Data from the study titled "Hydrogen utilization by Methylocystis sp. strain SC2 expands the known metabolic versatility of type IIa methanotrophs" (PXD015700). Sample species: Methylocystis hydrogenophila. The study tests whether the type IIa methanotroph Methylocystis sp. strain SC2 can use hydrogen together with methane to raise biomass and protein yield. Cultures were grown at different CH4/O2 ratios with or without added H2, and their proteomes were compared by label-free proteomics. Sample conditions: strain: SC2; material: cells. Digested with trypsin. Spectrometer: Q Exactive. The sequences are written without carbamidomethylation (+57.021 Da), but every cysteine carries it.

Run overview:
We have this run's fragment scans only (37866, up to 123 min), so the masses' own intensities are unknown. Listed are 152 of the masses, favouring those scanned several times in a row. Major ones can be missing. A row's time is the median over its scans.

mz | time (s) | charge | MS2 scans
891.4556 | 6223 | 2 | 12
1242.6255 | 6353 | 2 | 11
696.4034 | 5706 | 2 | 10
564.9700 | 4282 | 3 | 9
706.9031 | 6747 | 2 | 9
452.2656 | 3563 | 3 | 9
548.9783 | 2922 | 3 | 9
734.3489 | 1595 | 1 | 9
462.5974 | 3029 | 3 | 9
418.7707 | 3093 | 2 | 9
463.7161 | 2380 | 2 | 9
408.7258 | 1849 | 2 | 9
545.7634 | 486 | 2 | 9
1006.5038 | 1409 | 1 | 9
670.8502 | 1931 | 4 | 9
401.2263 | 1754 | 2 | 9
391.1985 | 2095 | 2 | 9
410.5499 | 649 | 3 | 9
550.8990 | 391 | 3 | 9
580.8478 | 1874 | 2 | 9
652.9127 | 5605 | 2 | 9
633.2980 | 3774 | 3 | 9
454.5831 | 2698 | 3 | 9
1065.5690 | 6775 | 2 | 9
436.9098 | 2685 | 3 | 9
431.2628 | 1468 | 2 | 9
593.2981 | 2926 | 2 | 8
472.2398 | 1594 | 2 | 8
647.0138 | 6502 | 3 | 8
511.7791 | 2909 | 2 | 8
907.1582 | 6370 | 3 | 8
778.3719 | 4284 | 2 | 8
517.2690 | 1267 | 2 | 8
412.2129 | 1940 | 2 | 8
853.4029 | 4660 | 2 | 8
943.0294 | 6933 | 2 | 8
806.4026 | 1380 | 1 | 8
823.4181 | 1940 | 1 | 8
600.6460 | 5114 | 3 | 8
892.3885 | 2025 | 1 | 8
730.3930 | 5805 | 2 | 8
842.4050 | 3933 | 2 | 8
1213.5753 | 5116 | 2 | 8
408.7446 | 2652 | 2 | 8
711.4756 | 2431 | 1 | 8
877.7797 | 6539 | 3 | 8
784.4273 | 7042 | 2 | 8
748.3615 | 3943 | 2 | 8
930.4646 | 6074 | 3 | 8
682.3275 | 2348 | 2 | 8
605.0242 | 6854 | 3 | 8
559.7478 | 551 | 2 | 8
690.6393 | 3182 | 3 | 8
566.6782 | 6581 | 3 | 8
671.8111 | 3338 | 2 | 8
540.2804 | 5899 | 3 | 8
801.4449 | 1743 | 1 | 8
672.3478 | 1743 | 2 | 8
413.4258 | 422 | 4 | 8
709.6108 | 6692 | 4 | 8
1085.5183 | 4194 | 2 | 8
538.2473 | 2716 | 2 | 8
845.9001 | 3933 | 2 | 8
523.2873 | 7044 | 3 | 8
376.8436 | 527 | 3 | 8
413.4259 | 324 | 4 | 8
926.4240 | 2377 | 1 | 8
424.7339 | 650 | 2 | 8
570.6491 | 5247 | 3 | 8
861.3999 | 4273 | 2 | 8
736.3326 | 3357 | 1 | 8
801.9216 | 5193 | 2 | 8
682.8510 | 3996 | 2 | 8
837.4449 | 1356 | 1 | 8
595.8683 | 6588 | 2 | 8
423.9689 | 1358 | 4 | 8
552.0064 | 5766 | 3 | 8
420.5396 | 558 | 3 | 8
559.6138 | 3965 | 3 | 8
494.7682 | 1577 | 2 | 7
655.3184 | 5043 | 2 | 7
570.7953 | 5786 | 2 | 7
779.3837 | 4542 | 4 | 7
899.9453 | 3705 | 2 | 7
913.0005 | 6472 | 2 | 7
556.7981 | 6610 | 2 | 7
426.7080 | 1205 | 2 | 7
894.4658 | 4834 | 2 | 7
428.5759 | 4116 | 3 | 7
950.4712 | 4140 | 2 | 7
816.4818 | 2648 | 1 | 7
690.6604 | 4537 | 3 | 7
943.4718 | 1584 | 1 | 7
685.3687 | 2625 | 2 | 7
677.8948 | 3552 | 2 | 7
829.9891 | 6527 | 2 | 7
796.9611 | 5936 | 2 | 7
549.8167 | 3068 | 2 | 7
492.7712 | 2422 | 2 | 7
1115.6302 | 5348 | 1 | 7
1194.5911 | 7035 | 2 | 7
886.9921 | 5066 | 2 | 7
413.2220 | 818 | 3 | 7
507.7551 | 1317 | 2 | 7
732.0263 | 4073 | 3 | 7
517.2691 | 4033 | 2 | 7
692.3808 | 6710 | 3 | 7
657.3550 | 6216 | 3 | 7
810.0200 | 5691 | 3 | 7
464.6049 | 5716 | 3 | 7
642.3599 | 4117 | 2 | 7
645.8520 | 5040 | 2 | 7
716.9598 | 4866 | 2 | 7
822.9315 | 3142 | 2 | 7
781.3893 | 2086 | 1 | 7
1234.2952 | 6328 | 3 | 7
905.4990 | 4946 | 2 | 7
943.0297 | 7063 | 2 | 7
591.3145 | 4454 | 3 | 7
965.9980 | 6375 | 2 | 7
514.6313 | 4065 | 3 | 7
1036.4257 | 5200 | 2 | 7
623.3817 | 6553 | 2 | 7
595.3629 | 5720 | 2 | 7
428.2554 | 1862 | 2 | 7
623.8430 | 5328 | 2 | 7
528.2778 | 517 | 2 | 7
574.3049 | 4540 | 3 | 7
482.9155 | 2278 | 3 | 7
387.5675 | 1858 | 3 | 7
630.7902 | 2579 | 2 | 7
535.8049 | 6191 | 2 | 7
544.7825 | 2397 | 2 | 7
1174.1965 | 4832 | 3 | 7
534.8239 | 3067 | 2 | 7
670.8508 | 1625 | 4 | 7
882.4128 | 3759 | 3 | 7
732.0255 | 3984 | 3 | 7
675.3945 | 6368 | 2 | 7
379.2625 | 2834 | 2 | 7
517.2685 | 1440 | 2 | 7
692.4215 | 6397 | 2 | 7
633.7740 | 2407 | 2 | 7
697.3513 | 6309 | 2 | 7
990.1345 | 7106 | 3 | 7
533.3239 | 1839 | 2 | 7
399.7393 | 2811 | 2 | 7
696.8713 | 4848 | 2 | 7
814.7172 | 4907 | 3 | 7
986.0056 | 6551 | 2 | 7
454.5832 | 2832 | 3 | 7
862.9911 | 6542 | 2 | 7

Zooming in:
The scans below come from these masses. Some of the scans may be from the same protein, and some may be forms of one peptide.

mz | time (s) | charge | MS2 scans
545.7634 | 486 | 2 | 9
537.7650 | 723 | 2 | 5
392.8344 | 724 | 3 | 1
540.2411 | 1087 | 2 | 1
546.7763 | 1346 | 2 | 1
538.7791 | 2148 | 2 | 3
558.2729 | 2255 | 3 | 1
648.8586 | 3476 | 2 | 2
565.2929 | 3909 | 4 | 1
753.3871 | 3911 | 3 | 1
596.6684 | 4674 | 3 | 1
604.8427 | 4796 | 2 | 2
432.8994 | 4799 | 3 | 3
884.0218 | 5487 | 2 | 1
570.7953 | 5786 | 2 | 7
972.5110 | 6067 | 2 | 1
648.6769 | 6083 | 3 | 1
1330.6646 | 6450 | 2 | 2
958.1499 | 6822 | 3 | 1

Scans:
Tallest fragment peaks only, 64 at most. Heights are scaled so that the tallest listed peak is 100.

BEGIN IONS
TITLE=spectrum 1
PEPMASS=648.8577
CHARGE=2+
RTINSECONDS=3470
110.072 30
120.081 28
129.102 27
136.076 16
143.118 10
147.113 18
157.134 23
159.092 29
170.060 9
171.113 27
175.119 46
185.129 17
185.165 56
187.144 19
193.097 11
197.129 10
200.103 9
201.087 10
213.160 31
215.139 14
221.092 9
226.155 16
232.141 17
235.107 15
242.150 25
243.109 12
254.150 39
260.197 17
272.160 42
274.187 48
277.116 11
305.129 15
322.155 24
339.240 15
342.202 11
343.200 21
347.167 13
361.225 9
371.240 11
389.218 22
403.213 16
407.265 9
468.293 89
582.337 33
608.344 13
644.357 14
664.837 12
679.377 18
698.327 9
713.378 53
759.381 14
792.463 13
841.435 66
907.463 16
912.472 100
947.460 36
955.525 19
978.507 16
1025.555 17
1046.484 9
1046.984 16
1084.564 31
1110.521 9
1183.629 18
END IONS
Rank 1: IGTLAQMNPPVR
Estimated confidence: confident
Protein: Dihydroorotase (F7D13_10965, A0ABX6EJD7, Methylocystis rosea)
Labelled peaks:
* 175.12 = y1+
* 274.19 = y2+
* 371.24 = y3+
* 468.29 = y4+
* 582.34 = y5+
* 713.38 = y6+
* 841.44 = y7+
* 912.47 = y8+
* 1025.56 = y9+
* 1183.63 = y11+
* 171.11 = b2+
* 272.16 = b3+
* 254.15 = b3-H2O+
* 143.12 = a2+
* 157.13 = internal LA-CO
* 185.13 = internal LA
* 187.14 = internal TL-CO
* 197.13 = internal PV
* 200.10 = internal AQ
* 215.14 = internal TL
* 343.20 = internal GTLA

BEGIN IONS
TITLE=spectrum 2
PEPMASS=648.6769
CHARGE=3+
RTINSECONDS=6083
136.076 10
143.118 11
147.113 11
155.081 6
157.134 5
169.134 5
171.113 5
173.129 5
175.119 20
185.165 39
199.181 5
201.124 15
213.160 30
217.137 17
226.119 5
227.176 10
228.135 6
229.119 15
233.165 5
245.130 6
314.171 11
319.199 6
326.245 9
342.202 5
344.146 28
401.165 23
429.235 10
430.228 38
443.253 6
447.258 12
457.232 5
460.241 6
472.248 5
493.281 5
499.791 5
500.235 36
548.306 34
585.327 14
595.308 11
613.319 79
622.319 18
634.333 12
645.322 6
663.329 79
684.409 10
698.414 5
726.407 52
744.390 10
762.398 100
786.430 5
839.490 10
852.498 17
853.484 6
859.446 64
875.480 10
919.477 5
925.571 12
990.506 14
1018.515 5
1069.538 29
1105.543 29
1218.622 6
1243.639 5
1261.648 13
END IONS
Rank 1: PSSEVLIIDDLVDTGATAK
Estimated confidence: confident
Protein: Xanthine-guanine phosphoribosyltransferase (gpt, A0A3G8M0B4, Methylocystis rosea)
Labelled peaks:
* 147.11 = y1+
* 319.20 = y3+
* 447.26 = y5+
* 548.31 = y6+
* 663.33 = y7+
* 762.40 = y8+
* 875.48 = y9+
* 990.51 = y10+
* 1105.54 = y11+
* 1218.62 = y12+
* 401.17 = b4+
* 500.24 = b5+
* 613.32 = b6+
* 726.41 = b7+
* 839.49 = b8+
* 1069.54 = b10+
* 201.12 = y2-NH3+
* 430.23 = y5-NH3+
* 645.32 = y7-H2O+
* 744.39 = y8-H2O+
* 429.24 = y9-H2O++
* 595.31 = b6-H2O+
* 585.33 = a6+
* 185.17 = internal VL-CO
* 199.18 = internal LI-CO
* 213.16 = internal VL
* 227.18 = internal LI
* 229.12 = internal EV
* 326.25 = internal VLI
* 342.20 = internal EVL
* 344.15 = internal IDD
* 457.23 = internal IIDD

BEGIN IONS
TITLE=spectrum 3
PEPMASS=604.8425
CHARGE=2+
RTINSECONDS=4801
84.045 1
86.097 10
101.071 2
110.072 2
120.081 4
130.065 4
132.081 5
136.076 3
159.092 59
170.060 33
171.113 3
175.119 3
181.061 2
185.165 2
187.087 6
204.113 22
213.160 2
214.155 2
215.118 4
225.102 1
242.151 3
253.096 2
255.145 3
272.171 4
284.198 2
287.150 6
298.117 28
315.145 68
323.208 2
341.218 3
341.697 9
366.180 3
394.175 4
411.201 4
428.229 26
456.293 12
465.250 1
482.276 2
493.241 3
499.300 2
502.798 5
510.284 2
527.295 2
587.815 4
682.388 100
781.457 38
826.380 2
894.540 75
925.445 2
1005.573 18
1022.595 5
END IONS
Rank 1: WQIVPEALPR
Estimated confidence: confident
Protein: VOC family protein (F7D13_05320, A0ABX6EFB5, Methylocystis rosea)
Labelled peaks:
* 175.12 = y1+
* 272.17 = y2+
* 456.29 = y4+
* 682.39 = y6+
* 341.70 = y6++
* 781.46 = y7+
* 894.54 = y8+
* 1022.60 = y9+
* 315.15 = b2+
* 428.23 = b3+
* 527.30 = b4+
* 255.15 = y2-NH3+
* 1005.57 = y9-NH3+
* 502.80 = y9-H2O++
* 298.12 = b2-NH3+
* 411.20 = b3-NH3+
* 287.15 = a2+
* 499.30 = a4+
* 185.17 = internal IV-CO
* 213.16 = internal IV
* 214.16 = internal QI-CO
* 242.15 = internal QI
* 341.22 = internal QIV
* 84.05 = Imm-E-H2O
* 86.10 = Imm-L/I
* 101.07 = Imm-Q
* 159.09 = Imm-W

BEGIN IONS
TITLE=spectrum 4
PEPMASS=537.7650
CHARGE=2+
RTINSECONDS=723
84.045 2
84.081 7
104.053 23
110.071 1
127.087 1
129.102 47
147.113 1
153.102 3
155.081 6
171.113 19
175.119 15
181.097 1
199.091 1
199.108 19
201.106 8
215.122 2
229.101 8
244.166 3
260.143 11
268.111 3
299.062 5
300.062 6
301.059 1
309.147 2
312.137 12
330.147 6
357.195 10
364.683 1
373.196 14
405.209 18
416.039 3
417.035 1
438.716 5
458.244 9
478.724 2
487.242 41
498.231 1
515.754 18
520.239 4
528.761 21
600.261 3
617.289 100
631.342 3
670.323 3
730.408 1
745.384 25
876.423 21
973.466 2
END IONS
Rank 1: TPMKPDTER
Estimated confidence: confident
Protein: DNA starvation/stationary phase protection protein (EHO51_14725, A0A3G8M9G5, Methylocystis rosea)
Labelled peaks:
* 175.12 = y1+
* 405.21 = y3+
* 520.24 = y4+
* 617.29 = y5+
* 309.15 = y5++
* 745.38 = y6+
* 373.20 = y6++
* 876.42 = y7+
* 438.72 = y7++
* 487.24 = y8++
* 199.11 = b2+
* 330.15 = b3+
* 458.24 = b4+
* 670.32 = b6+
* 600.26 = y5-NH3+
* 364.68 = y6-NH3++
* 478.72 = y8-NH3++
* 181.10 = b2-H2O+
* 312.14 = b3-H2O+
* 171.11 = a2+
* 528.76 = precursor-H2O++
* 201.11 = internal PM-CO
* 229.10 = internal PM
* 260.14 = internal MK
* 357.20 = internal PMK
* 84.05 = Imm-E-H2O
* 84.08 = Imm-K-NH3
* 104.05 = Imm-M

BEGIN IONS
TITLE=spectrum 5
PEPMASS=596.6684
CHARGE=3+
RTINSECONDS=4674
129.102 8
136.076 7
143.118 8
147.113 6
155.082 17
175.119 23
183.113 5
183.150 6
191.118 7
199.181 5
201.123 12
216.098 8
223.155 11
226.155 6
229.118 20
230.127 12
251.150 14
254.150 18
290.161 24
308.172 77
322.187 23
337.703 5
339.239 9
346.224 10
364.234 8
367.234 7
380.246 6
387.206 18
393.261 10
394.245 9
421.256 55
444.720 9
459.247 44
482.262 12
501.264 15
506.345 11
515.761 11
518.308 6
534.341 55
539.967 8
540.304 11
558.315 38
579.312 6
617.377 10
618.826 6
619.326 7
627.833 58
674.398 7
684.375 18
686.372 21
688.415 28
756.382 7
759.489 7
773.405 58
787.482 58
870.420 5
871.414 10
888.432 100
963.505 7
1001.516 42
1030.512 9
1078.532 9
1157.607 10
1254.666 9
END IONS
Rank 1: GLHILPGVIDSQVHFR
Estimated confidence: confident
Protein: Dihydroorotase (F7D13_10965, A0ABX6EJD7, Methylocystis rosea)
Labelled peaks:
* 175.12 = y1+
* 322.19 = y2+
* 459.25 = y3+
* 230.13 = y3++
* 558.32 = y4+
* 686.37 = y5+
* 773.41 = y6+
* 387.21 = y6++
* 888.43 = y7+
* 444.72 = y7++
* 1001.52 = y8+
* 501.26 = y8++
* 1157.61 = y10+
* 579.31 = y10++
* 1254.67 = y11+
* 627.83 = y11++
* 684.38 = y12++
* 539.97 = y14+++
* 308.17 = b3+
* 421.26 = b4+
* 534.34 = b5+
* 688.42 = b7+
* 787.48 = b8+
* 394.25 = b8++
* 540.30 = y4-H2O+
* 756.38 = y6-NH3+
* 870.42 = y7-H2O+
* 871.41 = y7-NH3+
* 618.83 = y11-H2O++
* 290.16 = b3-H2O+
* 143.12 = a2+
* 393.26 = a4+
* 506.35 = a5+
* 759.49 = a8+
* 155.08 = internal PG
* 201.12 = internal ID-CO
* 216.10 = internal SQ
* 223.16 = internal LH-CO
* 229.12 = internal ID
* 251.15 = internal LH
* 254.15 = internal PGV
* 364.23 = internal LHI
* 367.23 = internal LPGV
* 482.26 = internal PGVID
* 619.33 = y11-H2O++ isotope

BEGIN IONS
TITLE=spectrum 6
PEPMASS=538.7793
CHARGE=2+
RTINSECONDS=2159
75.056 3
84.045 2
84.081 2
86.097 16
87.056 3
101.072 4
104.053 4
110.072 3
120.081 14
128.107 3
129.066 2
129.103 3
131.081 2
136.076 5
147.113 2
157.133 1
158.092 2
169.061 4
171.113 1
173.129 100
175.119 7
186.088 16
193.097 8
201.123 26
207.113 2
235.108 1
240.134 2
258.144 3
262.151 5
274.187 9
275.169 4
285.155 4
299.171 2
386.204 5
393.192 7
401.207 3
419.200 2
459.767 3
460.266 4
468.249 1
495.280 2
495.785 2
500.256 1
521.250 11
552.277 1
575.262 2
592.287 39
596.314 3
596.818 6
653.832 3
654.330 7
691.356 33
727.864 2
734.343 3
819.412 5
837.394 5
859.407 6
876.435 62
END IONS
Rank 1: SIGQVAQMSR
Estimated confidence: confident
Protein: DNA starvation/stationary phase protection protein (EHO51_14725, A0A3G8M9G5, Methylocystis rosea)
Labelled peaks:
* 175.12 = y1+
* 262.15 = y2+
* 393.19 = y3+
* 521.25 = y4+
* 592.29 = y5+
* 691.36 = y6+
* 819.41 = y7+
* 876.44 = y8+
* 201.12 = b2+
* 258.14 = b3+
* 386.20 = b4+
* 158.09 = y1-NH3+
* 575.26 = y5-NH3+
* 401.21 = y7-H2O++
* 859.41 = y8-NH3+
* 240.13 = b3-H2O+
* 468.25 = b5-NH3+
* 173.13 = a2+
* 171.11 = internal IG
* 186.09 = internal GQ
* 285.16 = internal GQV
* 299.17 = internal IGQ
* 84.05 = Imm-Q-NH3
* 86.10 = Imm-L/I
* 101.07 = Imm-Q
* 104.05 = Imm-M

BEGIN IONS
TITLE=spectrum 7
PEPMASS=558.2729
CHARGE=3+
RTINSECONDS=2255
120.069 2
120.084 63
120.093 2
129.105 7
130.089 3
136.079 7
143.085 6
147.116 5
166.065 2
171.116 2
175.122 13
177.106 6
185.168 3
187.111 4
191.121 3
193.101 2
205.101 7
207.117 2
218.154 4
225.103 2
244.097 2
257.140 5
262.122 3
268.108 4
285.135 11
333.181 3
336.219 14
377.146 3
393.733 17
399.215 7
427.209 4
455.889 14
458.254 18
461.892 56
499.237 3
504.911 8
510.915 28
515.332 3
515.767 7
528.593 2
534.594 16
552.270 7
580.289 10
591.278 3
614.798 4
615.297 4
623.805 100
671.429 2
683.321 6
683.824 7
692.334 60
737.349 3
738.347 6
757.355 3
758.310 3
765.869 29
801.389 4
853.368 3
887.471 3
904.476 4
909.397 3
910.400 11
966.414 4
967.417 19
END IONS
Rank 1: AAFHSEDEDRLNLR
Estimated confidence: confident
Protein: Dihydroorotase (F7D13_10965, A0ABX6EJD7, Methylocystis rosea)
Labelled peaks:
* 515.33 = y4+
* 671.43 = y5+
* 336.22 = y5++
* 393.73 = y6++
* 458.25 = y7++
* 515.77 = y8++
* 580.29 = y9++
* 623.81 = y10++
* 692.33 = y11++
* 461.89 = y11+++
* 765.87 = y12++
* 510.92 = y12+++
* 801.39 = y13++
* 534.59 = y13+++
* 427.21 = b4+
* 758.31 = b7+
* 614.80 = y10-H2O++
* 615.30 = y10-NH3++
* 683.82 = y11-NH3++
* 757.36 = y12-NH3++
* 205.10 = b4-H2O++
* 399.22 = a4+
* 552.27 = precursor-H2O+++
* 257.14 = internal FH-CO
* 285.14 = internal FH

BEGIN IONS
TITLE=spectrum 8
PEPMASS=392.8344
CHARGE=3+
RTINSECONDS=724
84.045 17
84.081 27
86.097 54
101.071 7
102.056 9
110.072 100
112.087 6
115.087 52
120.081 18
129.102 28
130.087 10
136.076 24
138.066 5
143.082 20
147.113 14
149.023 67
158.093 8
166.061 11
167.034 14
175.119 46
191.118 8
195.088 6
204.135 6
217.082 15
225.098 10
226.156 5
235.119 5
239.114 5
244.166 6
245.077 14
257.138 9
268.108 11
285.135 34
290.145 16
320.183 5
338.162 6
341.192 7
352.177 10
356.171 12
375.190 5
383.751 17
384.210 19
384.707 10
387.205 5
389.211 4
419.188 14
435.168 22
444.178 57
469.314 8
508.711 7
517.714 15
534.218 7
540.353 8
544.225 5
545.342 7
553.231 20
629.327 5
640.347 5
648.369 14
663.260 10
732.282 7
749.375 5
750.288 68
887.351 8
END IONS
Relative to scan 7, the neutral mass is about 496.32 Da lighter. Moved by the same mass, divided by the ion's charge: scan 7's y5+ to 175.12 (y1+ here), y12++ to 517.71 (y8++ here), y13++ to 553.23 (y9++ here).
Rank 1: AAFHSEDEDR
Estimated confidence: confident
Protein: Dihydroorotase (F7D13_10965, A0ABX6EJD7, Methylocystis rosea)
Labelled peaks:
* 175.12 = y1+
* 419.19 = y3+
* 534.22 = y4+
* 663.26 = y5+
* 750.29 = y6+
* 517.71 = y8++
* 553.23 = y9++
* 143.08 = b2+
* 290.15 = b3+
* 887.35 = b8+
* 444.18 = b8++
* 158.09 = y1-NH3+
* 732.28 = y6-H2O+
* 508.71 = y8-H2O++
* 544.23 = y9-H2O++
* 115.09 = a2+
* 217.08 = internal SE
* 225.10 = internal HS
* 245.08 = internal ED
* 257.14 = internal FH-CO
* 285.14 = internal FH
* 356.17 = internal AFH
* 84.05 = Imm-E-H2O
* 102.06 = Imm-E
* 110.07 = Imm-H
* 112.09 = Imm-R-NH3
* 120.08 = Imm-F

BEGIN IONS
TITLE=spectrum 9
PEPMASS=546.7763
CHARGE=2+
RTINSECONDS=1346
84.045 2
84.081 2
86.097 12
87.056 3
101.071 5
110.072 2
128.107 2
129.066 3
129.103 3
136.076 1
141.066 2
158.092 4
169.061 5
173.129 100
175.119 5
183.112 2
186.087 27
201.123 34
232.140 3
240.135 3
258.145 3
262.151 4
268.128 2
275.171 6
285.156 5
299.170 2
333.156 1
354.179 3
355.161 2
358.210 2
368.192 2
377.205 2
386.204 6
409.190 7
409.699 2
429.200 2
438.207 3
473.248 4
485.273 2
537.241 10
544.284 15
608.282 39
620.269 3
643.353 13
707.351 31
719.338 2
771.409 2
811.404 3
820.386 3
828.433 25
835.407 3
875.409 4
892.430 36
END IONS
Relative to scan 6, this peptide measures about 15.99 Da heavier. Recurring here: scan 6's b2+, b3+, b4+, y1+ and y2+. Shifted by that mass: that scan's y3+ to 409.19, y4+ to 537.24, y5+ to 608.28, y6+ to 707.35, y7+ to 835.41.
Rank 1: SIGQVAQM(ox)SR
Estimated confidence: confident
Protein: DNA starvation/stationary phase protection protein (EHO51_14725, A0A3G8M9G5, Methylocystis rosea)
Labelled peaks:
* 175.12 = y1+
* 262.15 = y2+
* 409.19 = y3+
* 537.24 = y4+
* 608.28 = y5+
* 707.35 = y6+
* 354.18 = y6++
* 835.41 = y7+
* 892.43 = y8+
* 201.12 = b2+
* 258.15 = b3+
* 386.20 = b4+
* 485.27 = b5+
* 158.09 = y1-NH3+
* 473.25 = y4-CH4SO+
* 544.28 = y5-CH4SO+
* 643.35 = y6-CH4SO+
* 771.41 = y7-CH4SO+
* 409.70 = y7-NH3++
* 828.43 = y8-CH4SO+
* 875.41 = y8-NH3+
* 438.21 = y8-NH3++
* 183.11 = b2-H2O+
* 240.14 = b3-H2O+
* 368.19 = b4-H2O+
* 173.13 = a2+
* 358.21 = a4+
* 186.09 = internal GQ
* 285.16 = internal GQV
* 299.17 = internal IGQ
* 84.05 = Imm-Q-NH3
* 86.10 = Imm-L/I
* 101.07 = Imm-Q

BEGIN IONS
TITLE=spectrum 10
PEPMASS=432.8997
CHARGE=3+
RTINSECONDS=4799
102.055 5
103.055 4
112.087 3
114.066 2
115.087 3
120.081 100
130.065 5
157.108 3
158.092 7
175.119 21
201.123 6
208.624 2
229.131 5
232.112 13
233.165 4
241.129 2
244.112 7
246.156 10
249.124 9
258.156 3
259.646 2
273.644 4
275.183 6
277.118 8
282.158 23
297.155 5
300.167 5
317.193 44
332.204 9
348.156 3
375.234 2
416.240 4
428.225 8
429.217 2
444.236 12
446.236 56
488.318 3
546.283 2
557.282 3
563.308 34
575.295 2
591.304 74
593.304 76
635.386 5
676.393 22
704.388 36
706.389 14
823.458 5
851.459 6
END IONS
Rank 1: RTWFLFEAAR
Estimated confidence: confident
Protein: DNA starvation/stationary phase protection protein (EHO51_14725, A0A3G8M9G5, Methylocystis rosea)
Labelled peaks:
* 175.12 = y1+
* 246.16 = y2+
* 317.19 = y3+
* 446.24 = y4+
* 593.30 = y5+
* 297.16 = y5++
* 706.39 = y6+
* 258.16 = b2+
* 444.24 = b3+
* 591.30 = b4+
* 704.39 = b5+
* 851.46 = b6+
* 157.11 = y1-H2O+
* 158.09 = y1-NH3+
* 229.13 = y2-NH3+
* 300.17 = y3-NH3+
* 428.23 = y4-H2O+
* 575.30 = y5-H2O+
* 241.13 = b2-NH3+
* 416.24 = a3+
* 563.31 = a4+
* 676.39 = a5+
* 823.46 = a6+
* 249.12 = internal FE-CO
* 277.12 = internal FE
* 348.16 = internal FEA
* 102.06 = Imm-E
* 112.09 = Imm-R-NH3
* 120.08 = Imm-F

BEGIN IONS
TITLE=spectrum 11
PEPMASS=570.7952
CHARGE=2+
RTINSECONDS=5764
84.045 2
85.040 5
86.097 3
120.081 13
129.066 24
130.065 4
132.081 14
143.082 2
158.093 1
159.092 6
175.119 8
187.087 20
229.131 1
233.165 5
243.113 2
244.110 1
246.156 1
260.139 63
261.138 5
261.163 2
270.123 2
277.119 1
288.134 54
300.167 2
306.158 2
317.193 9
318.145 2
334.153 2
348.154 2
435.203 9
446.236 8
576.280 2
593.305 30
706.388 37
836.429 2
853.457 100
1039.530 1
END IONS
Relative to scan 10, this peptide measures about 156.10 Da lighter. Recurring here: that scan's y1+, y2+, y3+, y4+, y5+ and y6+. Moved by the same mass: scan 10's b3+ to 288.13 (b2+ here), b4+ to 435.20 (b3+ here).
Rank 1: TWFLFEAAR
Estimated confidence: confident
Protein: DNA starvation/stationary phase protection protein (EHO51_14725, A0A3G8M9G5, Methylocystis rosea)
Labelled peaks:
* 175.12 = y1+
* 246.16 = y2+
* 317.19 = y3+
* 446.24 = y4+
* 593.31 = y5+
* 706.39 = y6+
* 853.46 = y7+
* 1039.53 = y8+
* 288.13 = b2+
* 435.20 = b3+
* 158.09 = y1-NH3+
* 229.13 = y2-NH3+
* 300.17 = y3-NH3+
* 576.28 = y5-NH3+
* 836.43 = y7-NH3+
* 270.12 = b2-H2O+
* 260.14 = a2+
* 143.08 = internal AA
* 277.12 = internal FE
* 306.16 = internal WF-CO
* 334.15 = internal WF
* 348.15 = internal FEA
* 84.05 = Imm-E-H2O
* 86.10 = Imm-L/I
* 120.08 = Imm-F
* 159.09 = Imm-W

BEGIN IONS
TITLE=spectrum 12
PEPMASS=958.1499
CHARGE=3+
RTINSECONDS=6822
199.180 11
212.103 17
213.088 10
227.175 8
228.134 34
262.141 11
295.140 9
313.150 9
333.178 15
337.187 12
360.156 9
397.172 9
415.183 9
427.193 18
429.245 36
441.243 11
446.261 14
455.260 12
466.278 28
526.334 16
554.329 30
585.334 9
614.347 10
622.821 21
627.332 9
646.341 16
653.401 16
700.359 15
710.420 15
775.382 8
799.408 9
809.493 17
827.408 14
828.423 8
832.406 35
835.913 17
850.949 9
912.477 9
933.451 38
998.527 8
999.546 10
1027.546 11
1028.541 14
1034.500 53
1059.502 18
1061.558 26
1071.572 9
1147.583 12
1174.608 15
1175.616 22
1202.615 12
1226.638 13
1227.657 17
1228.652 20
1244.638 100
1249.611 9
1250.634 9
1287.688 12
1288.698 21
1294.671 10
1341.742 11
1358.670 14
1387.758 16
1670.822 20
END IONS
Rank 1: GAVLGGVVGVFDMPNTNPLTTGEAELADK
Estimated confidence: confident
Protein: Dihydroorotase (F7D13_10965, A0ABX6EJD7, Methylocystis rosea)
Labelled peaks:
* 262.14 = y2+
* 333.18 = y3+
* 446.26 = y4+
* 646.34 = y6+
* 775.38 = y7+
* 832.41 = y8+
* 933.45 = y9+
* 1034.50 = y10+
* 1147.58 = y11+
* 1244.64 = y12+
* 622.82 = y12++
* 1358.67 = y13+
* 1670.82 = y16+
* 835.91 = y16++
* 228.13 = b3+
* 455.26 = b6+
* 554.33 = b7+
* 653.40 = b8+
* 710.42 = b9+
* 809.49 = b10+
* 1071.57 = b12+
* 1202.62 = b13+
* 1226.64 = y12-H2O+
* 827.41 = y16-NH3++
* 526.33 = a7+
* 212.10 = internal PN
* 295.14 = internal PNT-H2O
* 313.15 = internal PNT
* 427.19 = internal PNTN
Likely interfering peptide: ELGDIVLFDIVDGVPQGK/2 at m/z 957.51, with b4+ 415.18, y4+ 429.25, y6+ 585.33, b6+ 627.33, y7+ 700.36, y10+ 1027.55, y11+ 1174.61, y12+ 1287.69

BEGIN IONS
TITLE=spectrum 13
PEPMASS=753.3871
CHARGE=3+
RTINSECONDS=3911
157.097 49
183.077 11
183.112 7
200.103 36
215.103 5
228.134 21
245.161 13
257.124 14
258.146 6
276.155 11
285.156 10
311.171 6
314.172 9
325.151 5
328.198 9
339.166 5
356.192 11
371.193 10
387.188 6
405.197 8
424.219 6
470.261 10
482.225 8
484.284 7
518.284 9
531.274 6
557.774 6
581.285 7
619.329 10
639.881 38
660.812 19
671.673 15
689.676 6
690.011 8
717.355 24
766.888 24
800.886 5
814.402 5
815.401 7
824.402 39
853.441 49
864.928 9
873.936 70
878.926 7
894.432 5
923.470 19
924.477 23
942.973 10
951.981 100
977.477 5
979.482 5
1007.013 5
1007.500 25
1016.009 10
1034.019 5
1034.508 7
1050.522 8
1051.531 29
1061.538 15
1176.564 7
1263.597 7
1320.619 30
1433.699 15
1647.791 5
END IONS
Rank 1: GVAQGVVDVLGSDHAPHTLEEK
Estimated confidence: confident
Protein: Dihydroorotase (F7D13_10965, A0ABX6EJD7, Methylocystis rosea)
Labelled peaks:
* 276.16 = y2+
* 405.20 = y3+
* 518.28 = y4+
* 619.33 = y5+
* 853.44 = y7+
* 924.48 = y8+
* 1061.54 = y9+
* 531.27 = y9++
* 1176.56 = y10+
* 1263.60 = y11+
* 1320.62 = y12+
* 660.81 = y12++
* 1433.70 = y13+
* 717.36 = y13++
* 766.89 = y14++
* 1647.79 = y15+
* 824.40 = y15++
* 873.94 = y16++
* 923.47 = y17++
* 951.98 = y18++
* 1016.01 = y19++
* 1051.53 = y20++
* 157.10 = b2+
* 228.13 = b3+
* 356.19 = b4+
* 258.15 = y2-H2O+
* 387.19 = y3-H2O+
* 815.40 = y15-H2O++
* 864.93 = y16-H2O++
* 942.97 = y18-H2O++
* 1007.01 = y19-H2O++
* 1007.50 = y19-NH3++
* 339.17 = b4-NH3+
* 328.20 = a4+
* 200.10 = internal AQ
* 215.10 = internal VD
* 257.12 = internal AQG
* 285.16 = internal QGV
* 314.17 = internal VVD
* 371.19 = internal GVVD

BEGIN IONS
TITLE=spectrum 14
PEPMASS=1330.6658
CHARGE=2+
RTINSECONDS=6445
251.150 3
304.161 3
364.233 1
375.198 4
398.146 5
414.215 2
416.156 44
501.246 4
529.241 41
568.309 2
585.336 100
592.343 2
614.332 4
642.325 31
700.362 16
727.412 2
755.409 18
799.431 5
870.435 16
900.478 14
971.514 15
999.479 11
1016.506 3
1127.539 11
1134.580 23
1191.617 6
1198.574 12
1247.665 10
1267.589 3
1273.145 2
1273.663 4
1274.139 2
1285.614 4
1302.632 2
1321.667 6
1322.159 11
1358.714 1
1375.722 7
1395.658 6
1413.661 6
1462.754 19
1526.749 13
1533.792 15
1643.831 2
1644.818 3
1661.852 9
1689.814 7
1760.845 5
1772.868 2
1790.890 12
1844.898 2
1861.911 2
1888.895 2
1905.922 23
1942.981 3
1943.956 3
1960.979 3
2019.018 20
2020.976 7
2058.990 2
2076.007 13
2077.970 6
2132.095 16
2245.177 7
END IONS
Rank 1: none found

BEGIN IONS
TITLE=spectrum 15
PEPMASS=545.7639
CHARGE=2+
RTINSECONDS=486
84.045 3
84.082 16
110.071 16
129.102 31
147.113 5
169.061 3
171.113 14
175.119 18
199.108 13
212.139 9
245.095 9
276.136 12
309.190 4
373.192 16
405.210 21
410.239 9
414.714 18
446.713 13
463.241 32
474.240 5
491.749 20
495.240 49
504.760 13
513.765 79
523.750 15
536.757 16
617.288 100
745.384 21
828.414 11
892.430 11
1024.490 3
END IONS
Compared with scan 4, this peptide measures about 16.00 Da heavier. The peaks in common include that scan's b2+, y1+, y3+, y5+, y6+ and y6++. Shifted by that mass, divided by the ion's charge: that scan's b4+ to 474.24, y7+ to 892.43, y7++ to 446.71, y8++ to 495.24.
Rank 1: TPM(ox)KPDTER
Estimated confidence: confident
Protein: DNA starvation/stationary phase protection protein (EHO51_14725, A0A3G8M9G5, Methylocystis rosea)
Labelled peaks:
* 175.12 = y1+
* 405.21 = y3+
* 617.29 = y5+
* 745.38 = y6+
* 373.19 = y6++
* 892.43 = y7+
* 446.71 = y7++
* 495.24 = y8++
* 199.11 = b2+
* 474.24 = b4+
* 414.71 = y7-CH4SO++
* 463.24 = y8-CH4SO++
* 410.24 = b4-CH4SO+
* 171.11 = a2+
* 513.77 = precursor-CH4SO++
* 536.76 = precursor-H2O++
* 245.10 = internal PM(ox)
* 276.14 = internal M(ox)K
* 84.05 = Imm-E-H2O
* 84.08 = Imm-K-NH3

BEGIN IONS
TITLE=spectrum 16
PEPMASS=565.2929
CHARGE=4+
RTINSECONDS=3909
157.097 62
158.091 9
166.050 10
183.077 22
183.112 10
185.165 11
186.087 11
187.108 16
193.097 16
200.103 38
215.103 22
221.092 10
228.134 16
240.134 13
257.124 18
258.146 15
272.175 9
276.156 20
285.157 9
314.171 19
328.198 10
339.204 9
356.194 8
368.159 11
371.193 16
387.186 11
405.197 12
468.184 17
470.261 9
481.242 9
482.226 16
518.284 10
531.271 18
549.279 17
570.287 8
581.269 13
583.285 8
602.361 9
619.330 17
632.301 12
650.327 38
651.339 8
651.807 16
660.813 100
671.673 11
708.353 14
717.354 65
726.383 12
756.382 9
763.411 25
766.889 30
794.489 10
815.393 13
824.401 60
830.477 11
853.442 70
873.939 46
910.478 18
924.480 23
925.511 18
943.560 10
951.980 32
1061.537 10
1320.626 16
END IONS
The same neutral mass as scan 13, at another charge and at about the same time. Shared peaks include that scan's y9++, y12+, y12++, y13++, y14++, y15++, y16++ and y18++.
Rank 1: GVAQGVVDVLGSDHAPHTLEEK
Estimated confidence: confident
Protein: Dihydroorotase (F7D13_10965, A0ABX6EJD7, Methylocystis rosea)
Labelled peaks:
* 276.16 = y2+
* 405.20 = y3+
* 518.28 = y4+
* 619.33 = y5+
* 756.38 = y6+
* 853.44 = y7+
* 924.48 = y8+
* 1061.54 = y9+
* 531.27 = y9++
* 632.30 = y11++
* 1320.63 = y12+
* 660.81 = y12++
* 717.35 = y13++
* 766.89 = y14++
* 824.40 = y15++
* 873.94 = y16++
* 951.98 = y18++
* 157.10 = b2+
* 228.13 = b3+
* 356.19 = b4+
* 726.38 = b8+
* 258.15 = y2-H2O+
* 387.19 = y3-H2O+
* 651.81 = y12-H2O++
* 708.35 = y13-H2O++
* 815.39 = y15-H2O++
* 328.20 = a4+
* 158.09 = internal QG-CO
* 186.09 = internal QG
* 187.11 = internal VD-CO
* 200.10 = internal AQ
* 215.10 = internal VD
* 257.12 = internal AQG
* 285.16 = internal QGV
* 314.17 = internal VVD
* 371.19 = internal GVVD
* 481.24 = internal HTLE

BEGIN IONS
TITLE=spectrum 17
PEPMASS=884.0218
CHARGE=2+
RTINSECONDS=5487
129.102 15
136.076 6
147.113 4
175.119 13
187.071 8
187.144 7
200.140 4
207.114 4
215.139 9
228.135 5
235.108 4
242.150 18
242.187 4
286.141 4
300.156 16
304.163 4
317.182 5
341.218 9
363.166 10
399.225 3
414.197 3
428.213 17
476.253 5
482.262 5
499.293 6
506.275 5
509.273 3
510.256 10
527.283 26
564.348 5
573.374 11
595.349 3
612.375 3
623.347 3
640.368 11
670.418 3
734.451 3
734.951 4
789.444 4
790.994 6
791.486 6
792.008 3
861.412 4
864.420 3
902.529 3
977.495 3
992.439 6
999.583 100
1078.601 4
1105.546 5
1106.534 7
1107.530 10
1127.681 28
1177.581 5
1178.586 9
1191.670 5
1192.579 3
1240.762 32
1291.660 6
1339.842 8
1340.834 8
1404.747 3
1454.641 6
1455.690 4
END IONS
Rank 1: GEIQVLKPLTDTILAR
Estimated confidence: confident
Protein: Xanthine-guanine phosphoribosyltransferase (gpt, A0A3G8M0B4, Methylocystis rosea)
Labelled peaks:
* 175.12 = y1+
* 573.37 = y5+
* 789.44 = y7+
* 902.53 = y8+
* 999.58 = y9+
* 1127.68 = y10+
* 564.35 = y10++
* 1240.76 = y11+
* 1339.84 = y12+
* 670.42 = y12++
* 734.45 = y13++
* 790.99 = y14++
* 187.07 = b2+
* 300.16 = b3+
* 428.21 = b4+
* 527.28 = b5+
* 640.37 = b6+
* 612.38 = y11-NH3++
* 509.27 = b5-H2O+
* 510.26 = b5-NH3+
* 623.35 = b6-NH3+
* 187.14 = internal LT-CO
* 200.14 = internal QV-CO
* 215.14 = internal LT
* 228.14 = internal QV
* 242.15 = internal IQ
* 242.19 = internal LK
* 341.22 = internal IQV
* 734.95 = y13++ isotope
* 1340.83 = y12+ isotope

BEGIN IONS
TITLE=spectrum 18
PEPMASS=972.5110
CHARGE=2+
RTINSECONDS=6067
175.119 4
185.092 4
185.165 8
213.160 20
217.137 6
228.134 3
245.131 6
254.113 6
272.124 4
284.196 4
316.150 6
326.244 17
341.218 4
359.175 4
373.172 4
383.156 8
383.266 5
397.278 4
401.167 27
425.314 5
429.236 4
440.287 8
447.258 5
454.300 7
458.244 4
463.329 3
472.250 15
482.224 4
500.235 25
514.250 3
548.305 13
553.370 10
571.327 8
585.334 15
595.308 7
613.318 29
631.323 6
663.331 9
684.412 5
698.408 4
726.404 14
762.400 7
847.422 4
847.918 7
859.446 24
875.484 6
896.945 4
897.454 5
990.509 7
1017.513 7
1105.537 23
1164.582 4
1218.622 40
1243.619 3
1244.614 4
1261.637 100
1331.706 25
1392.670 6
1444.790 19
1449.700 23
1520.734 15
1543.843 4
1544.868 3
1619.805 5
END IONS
The same neutral mass as scan 2, in a different charge state and at about the same time. Recurring here: that scan's y5+, y6+, y7+, y8+, y9+, y10+, y11+ and y12+.
Rank 1: PSSEVLIIDDLVDTGATAK
Estimated confidence: confident
Protein: Xanthine-guanine phosphoribosyltransferase (gpt, A0A3G8M0B4, Methylocystis rosea)
Labelled peaks:
* 447.26 = y5+
* 548.31 = y6+
* 663.33 = y7+
* 762.40 = y8+
* 875.48 = y9+
* 990.51 = y10+
* 1105.54 = y11+
* 1218.62 = y12+
* 1331.71 = y13+
* 1444.79 = y14+
* 185.09 = b2+
* 272.12 = b3+
* 401.17 = b4+
* 500.24 = b5+
* 613.32 = b6+
* 726.40 = b7+
* 429.24 = y9-H2O++
* 254.11 = b3-H2O+
* 383.16 = b4-H2O+
* 482.22 = b5-H2O+
* 595.31 = b6-H2O+
* 373.17 = a4+
* 698.41 = a7+
* 185.17 = internal VL-CO
* 213.16 = internal VL
* 316.15 = internal SEV
* 326.24 = internal VLI

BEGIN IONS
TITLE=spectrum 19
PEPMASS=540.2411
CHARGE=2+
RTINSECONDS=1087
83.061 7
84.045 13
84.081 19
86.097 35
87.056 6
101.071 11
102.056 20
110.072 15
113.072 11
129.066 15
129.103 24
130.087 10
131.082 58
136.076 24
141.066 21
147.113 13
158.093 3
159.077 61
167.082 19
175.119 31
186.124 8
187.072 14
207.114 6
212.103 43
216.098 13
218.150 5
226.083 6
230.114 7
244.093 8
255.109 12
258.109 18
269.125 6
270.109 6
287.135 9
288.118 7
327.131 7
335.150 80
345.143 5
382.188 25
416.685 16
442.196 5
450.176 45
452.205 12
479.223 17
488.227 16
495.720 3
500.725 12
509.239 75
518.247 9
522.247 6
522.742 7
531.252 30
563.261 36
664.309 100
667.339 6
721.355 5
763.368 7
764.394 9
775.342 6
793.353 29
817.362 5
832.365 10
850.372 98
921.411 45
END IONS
Rank 1: ASAGETIDCR
Estimated confidence: confident
Protein: Dihydroorotase (F7D13_10965, A0ABX6EJD7, Methylocystis rosea)
Labelled peaks:
* 175.12 = y1+
* 335.15 = y2+
* 450.18 = y3+
* 563.26 = y4+
* 664.31 = y5+
* 793.35 = y6+
* 850.37 = y7+
* 921.41 = y8+
* 159.08 = b2+
* 230.11 = b3+
* 287.14 = b4+
* 158.09 = y1-NH3+
* 775.34 = y6-H2O+
* 832.37 = y7-H2O+
* 416.69 = y7-H2O++
* 452.21 = y8-H2O++
* 495.72 = y9-H2O++
* 141.07 = b2-H2O+
* 212.10 = b3-H2O+
* 269.13 = b4-H2O+
* 131.08 = a2+
* 101.07 = internal AG-CO
* 129.07 = internal AG
* 187.07 = internal GE
* 216.10 = internal SAG
* 258.11 = internal AGE
* 270.11 = internal GET-H2O
* 288.12 = internal GET
* 345.14 = internal SAGE
* 84.05 = Imm-E-H2O
* 86.10 = Imm-L/I
* 102.06 = Imm-E

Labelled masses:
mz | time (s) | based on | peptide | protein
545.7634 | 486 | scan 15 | TPM(ox)KPDTER | DNA starvation/stationary phase protection protein (A0A3G8M9G5)
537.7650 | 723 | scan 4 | TPMKPDTER | DNA starvation/stationary phase protection protein (A0A3G8M9G5)
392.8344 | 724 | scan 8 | AAFHSEDEDR | Dihydroorotase (A0ABX6EJD7)
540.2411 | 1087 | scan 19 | ASAGETIDCR | Dihydroorotase (A0ABX6EJD7)
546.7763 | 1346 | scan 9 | SIGQVAQM(ox)SR | DNA starvation/stationary phase protection protein (A0A3G8M9G5)
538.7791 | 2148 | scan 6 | SIGQVAQMSR | DNA starvation/stationary phase protection protein (A0A3G8M9G5)
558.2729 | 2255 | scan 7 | AAFHSEDEDRLNLR | Dihydroorotase (A0ABX6EJD7)
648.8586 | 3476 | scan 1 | IGTLAQMNPPVR | Dihydroorotase (A0ABX6EJD7)
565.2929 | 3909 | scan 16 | GVAQGVVDVLGSDHAPHTLEEK | Dihydroorotase (A0ABX6EJD7)
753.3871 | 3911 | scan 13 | GVAQGVVDVLGSDHAPHTLEEK | Dihydroorotase (A0ABX6EJD7)
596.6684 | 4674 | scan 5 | GLHILPGVIDSQVHFR | Dihydroorotase (A0ABX6EJD7)
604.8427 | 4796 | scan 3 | WQIVPEALPR | VOC family protein (A0ABX6EFB5)
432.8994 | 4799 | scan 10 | RTWFLFEAAR | DNA starvation/stationary phase protection protein (A0A3G8M9G5)
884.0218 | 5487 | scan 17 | GEIQVLKPLTDTILAR | gpt
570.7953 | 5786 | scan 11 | TWFLFEAAR | DNA starvation/stationary phase protection protein (A0A3G8M9G5)
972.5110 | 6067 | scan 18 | PSSEVLIIDDLVDTGATAK | gpt
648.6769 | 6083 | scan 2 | PSSEVLIIDDLVDTGATAK | gpt
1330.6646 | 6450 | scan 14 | no label | -
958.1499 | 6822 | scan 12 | GAVLGGVVGVFDMPNTNPLTTGEAELADK | Dihydroorotase (A0ABX6EJD7)

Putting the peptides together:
- Scans 1, 5, 7, 8, 12, 13, 16 and 19: 7 peptides of Dihydroorotase (F7D13_10965, A0ABX6EJD7, Methylocystis rosea). These scans cover residues 41-66, 82-110, 178-191, 270-281 and 292-313 of its 441 residues.
- Scans 2, 17 and 18: 2 peptides of Xanthine-guanine phosphoribosyltransferase (gpt, A0A3G8M0B4, Methylocystis rosea). These scans cover residues 73-107 of its 173 residues.
- Scans 4, 6, 9, 10, 11 and 15: 4 peptides of DNA starvation/stationary phase protection protein (EHO51_14725, A0A3G8M9G5, Methylocystis rosea). These scans cover residues 6-14, 96-105 and 163-172 of its 179 residues.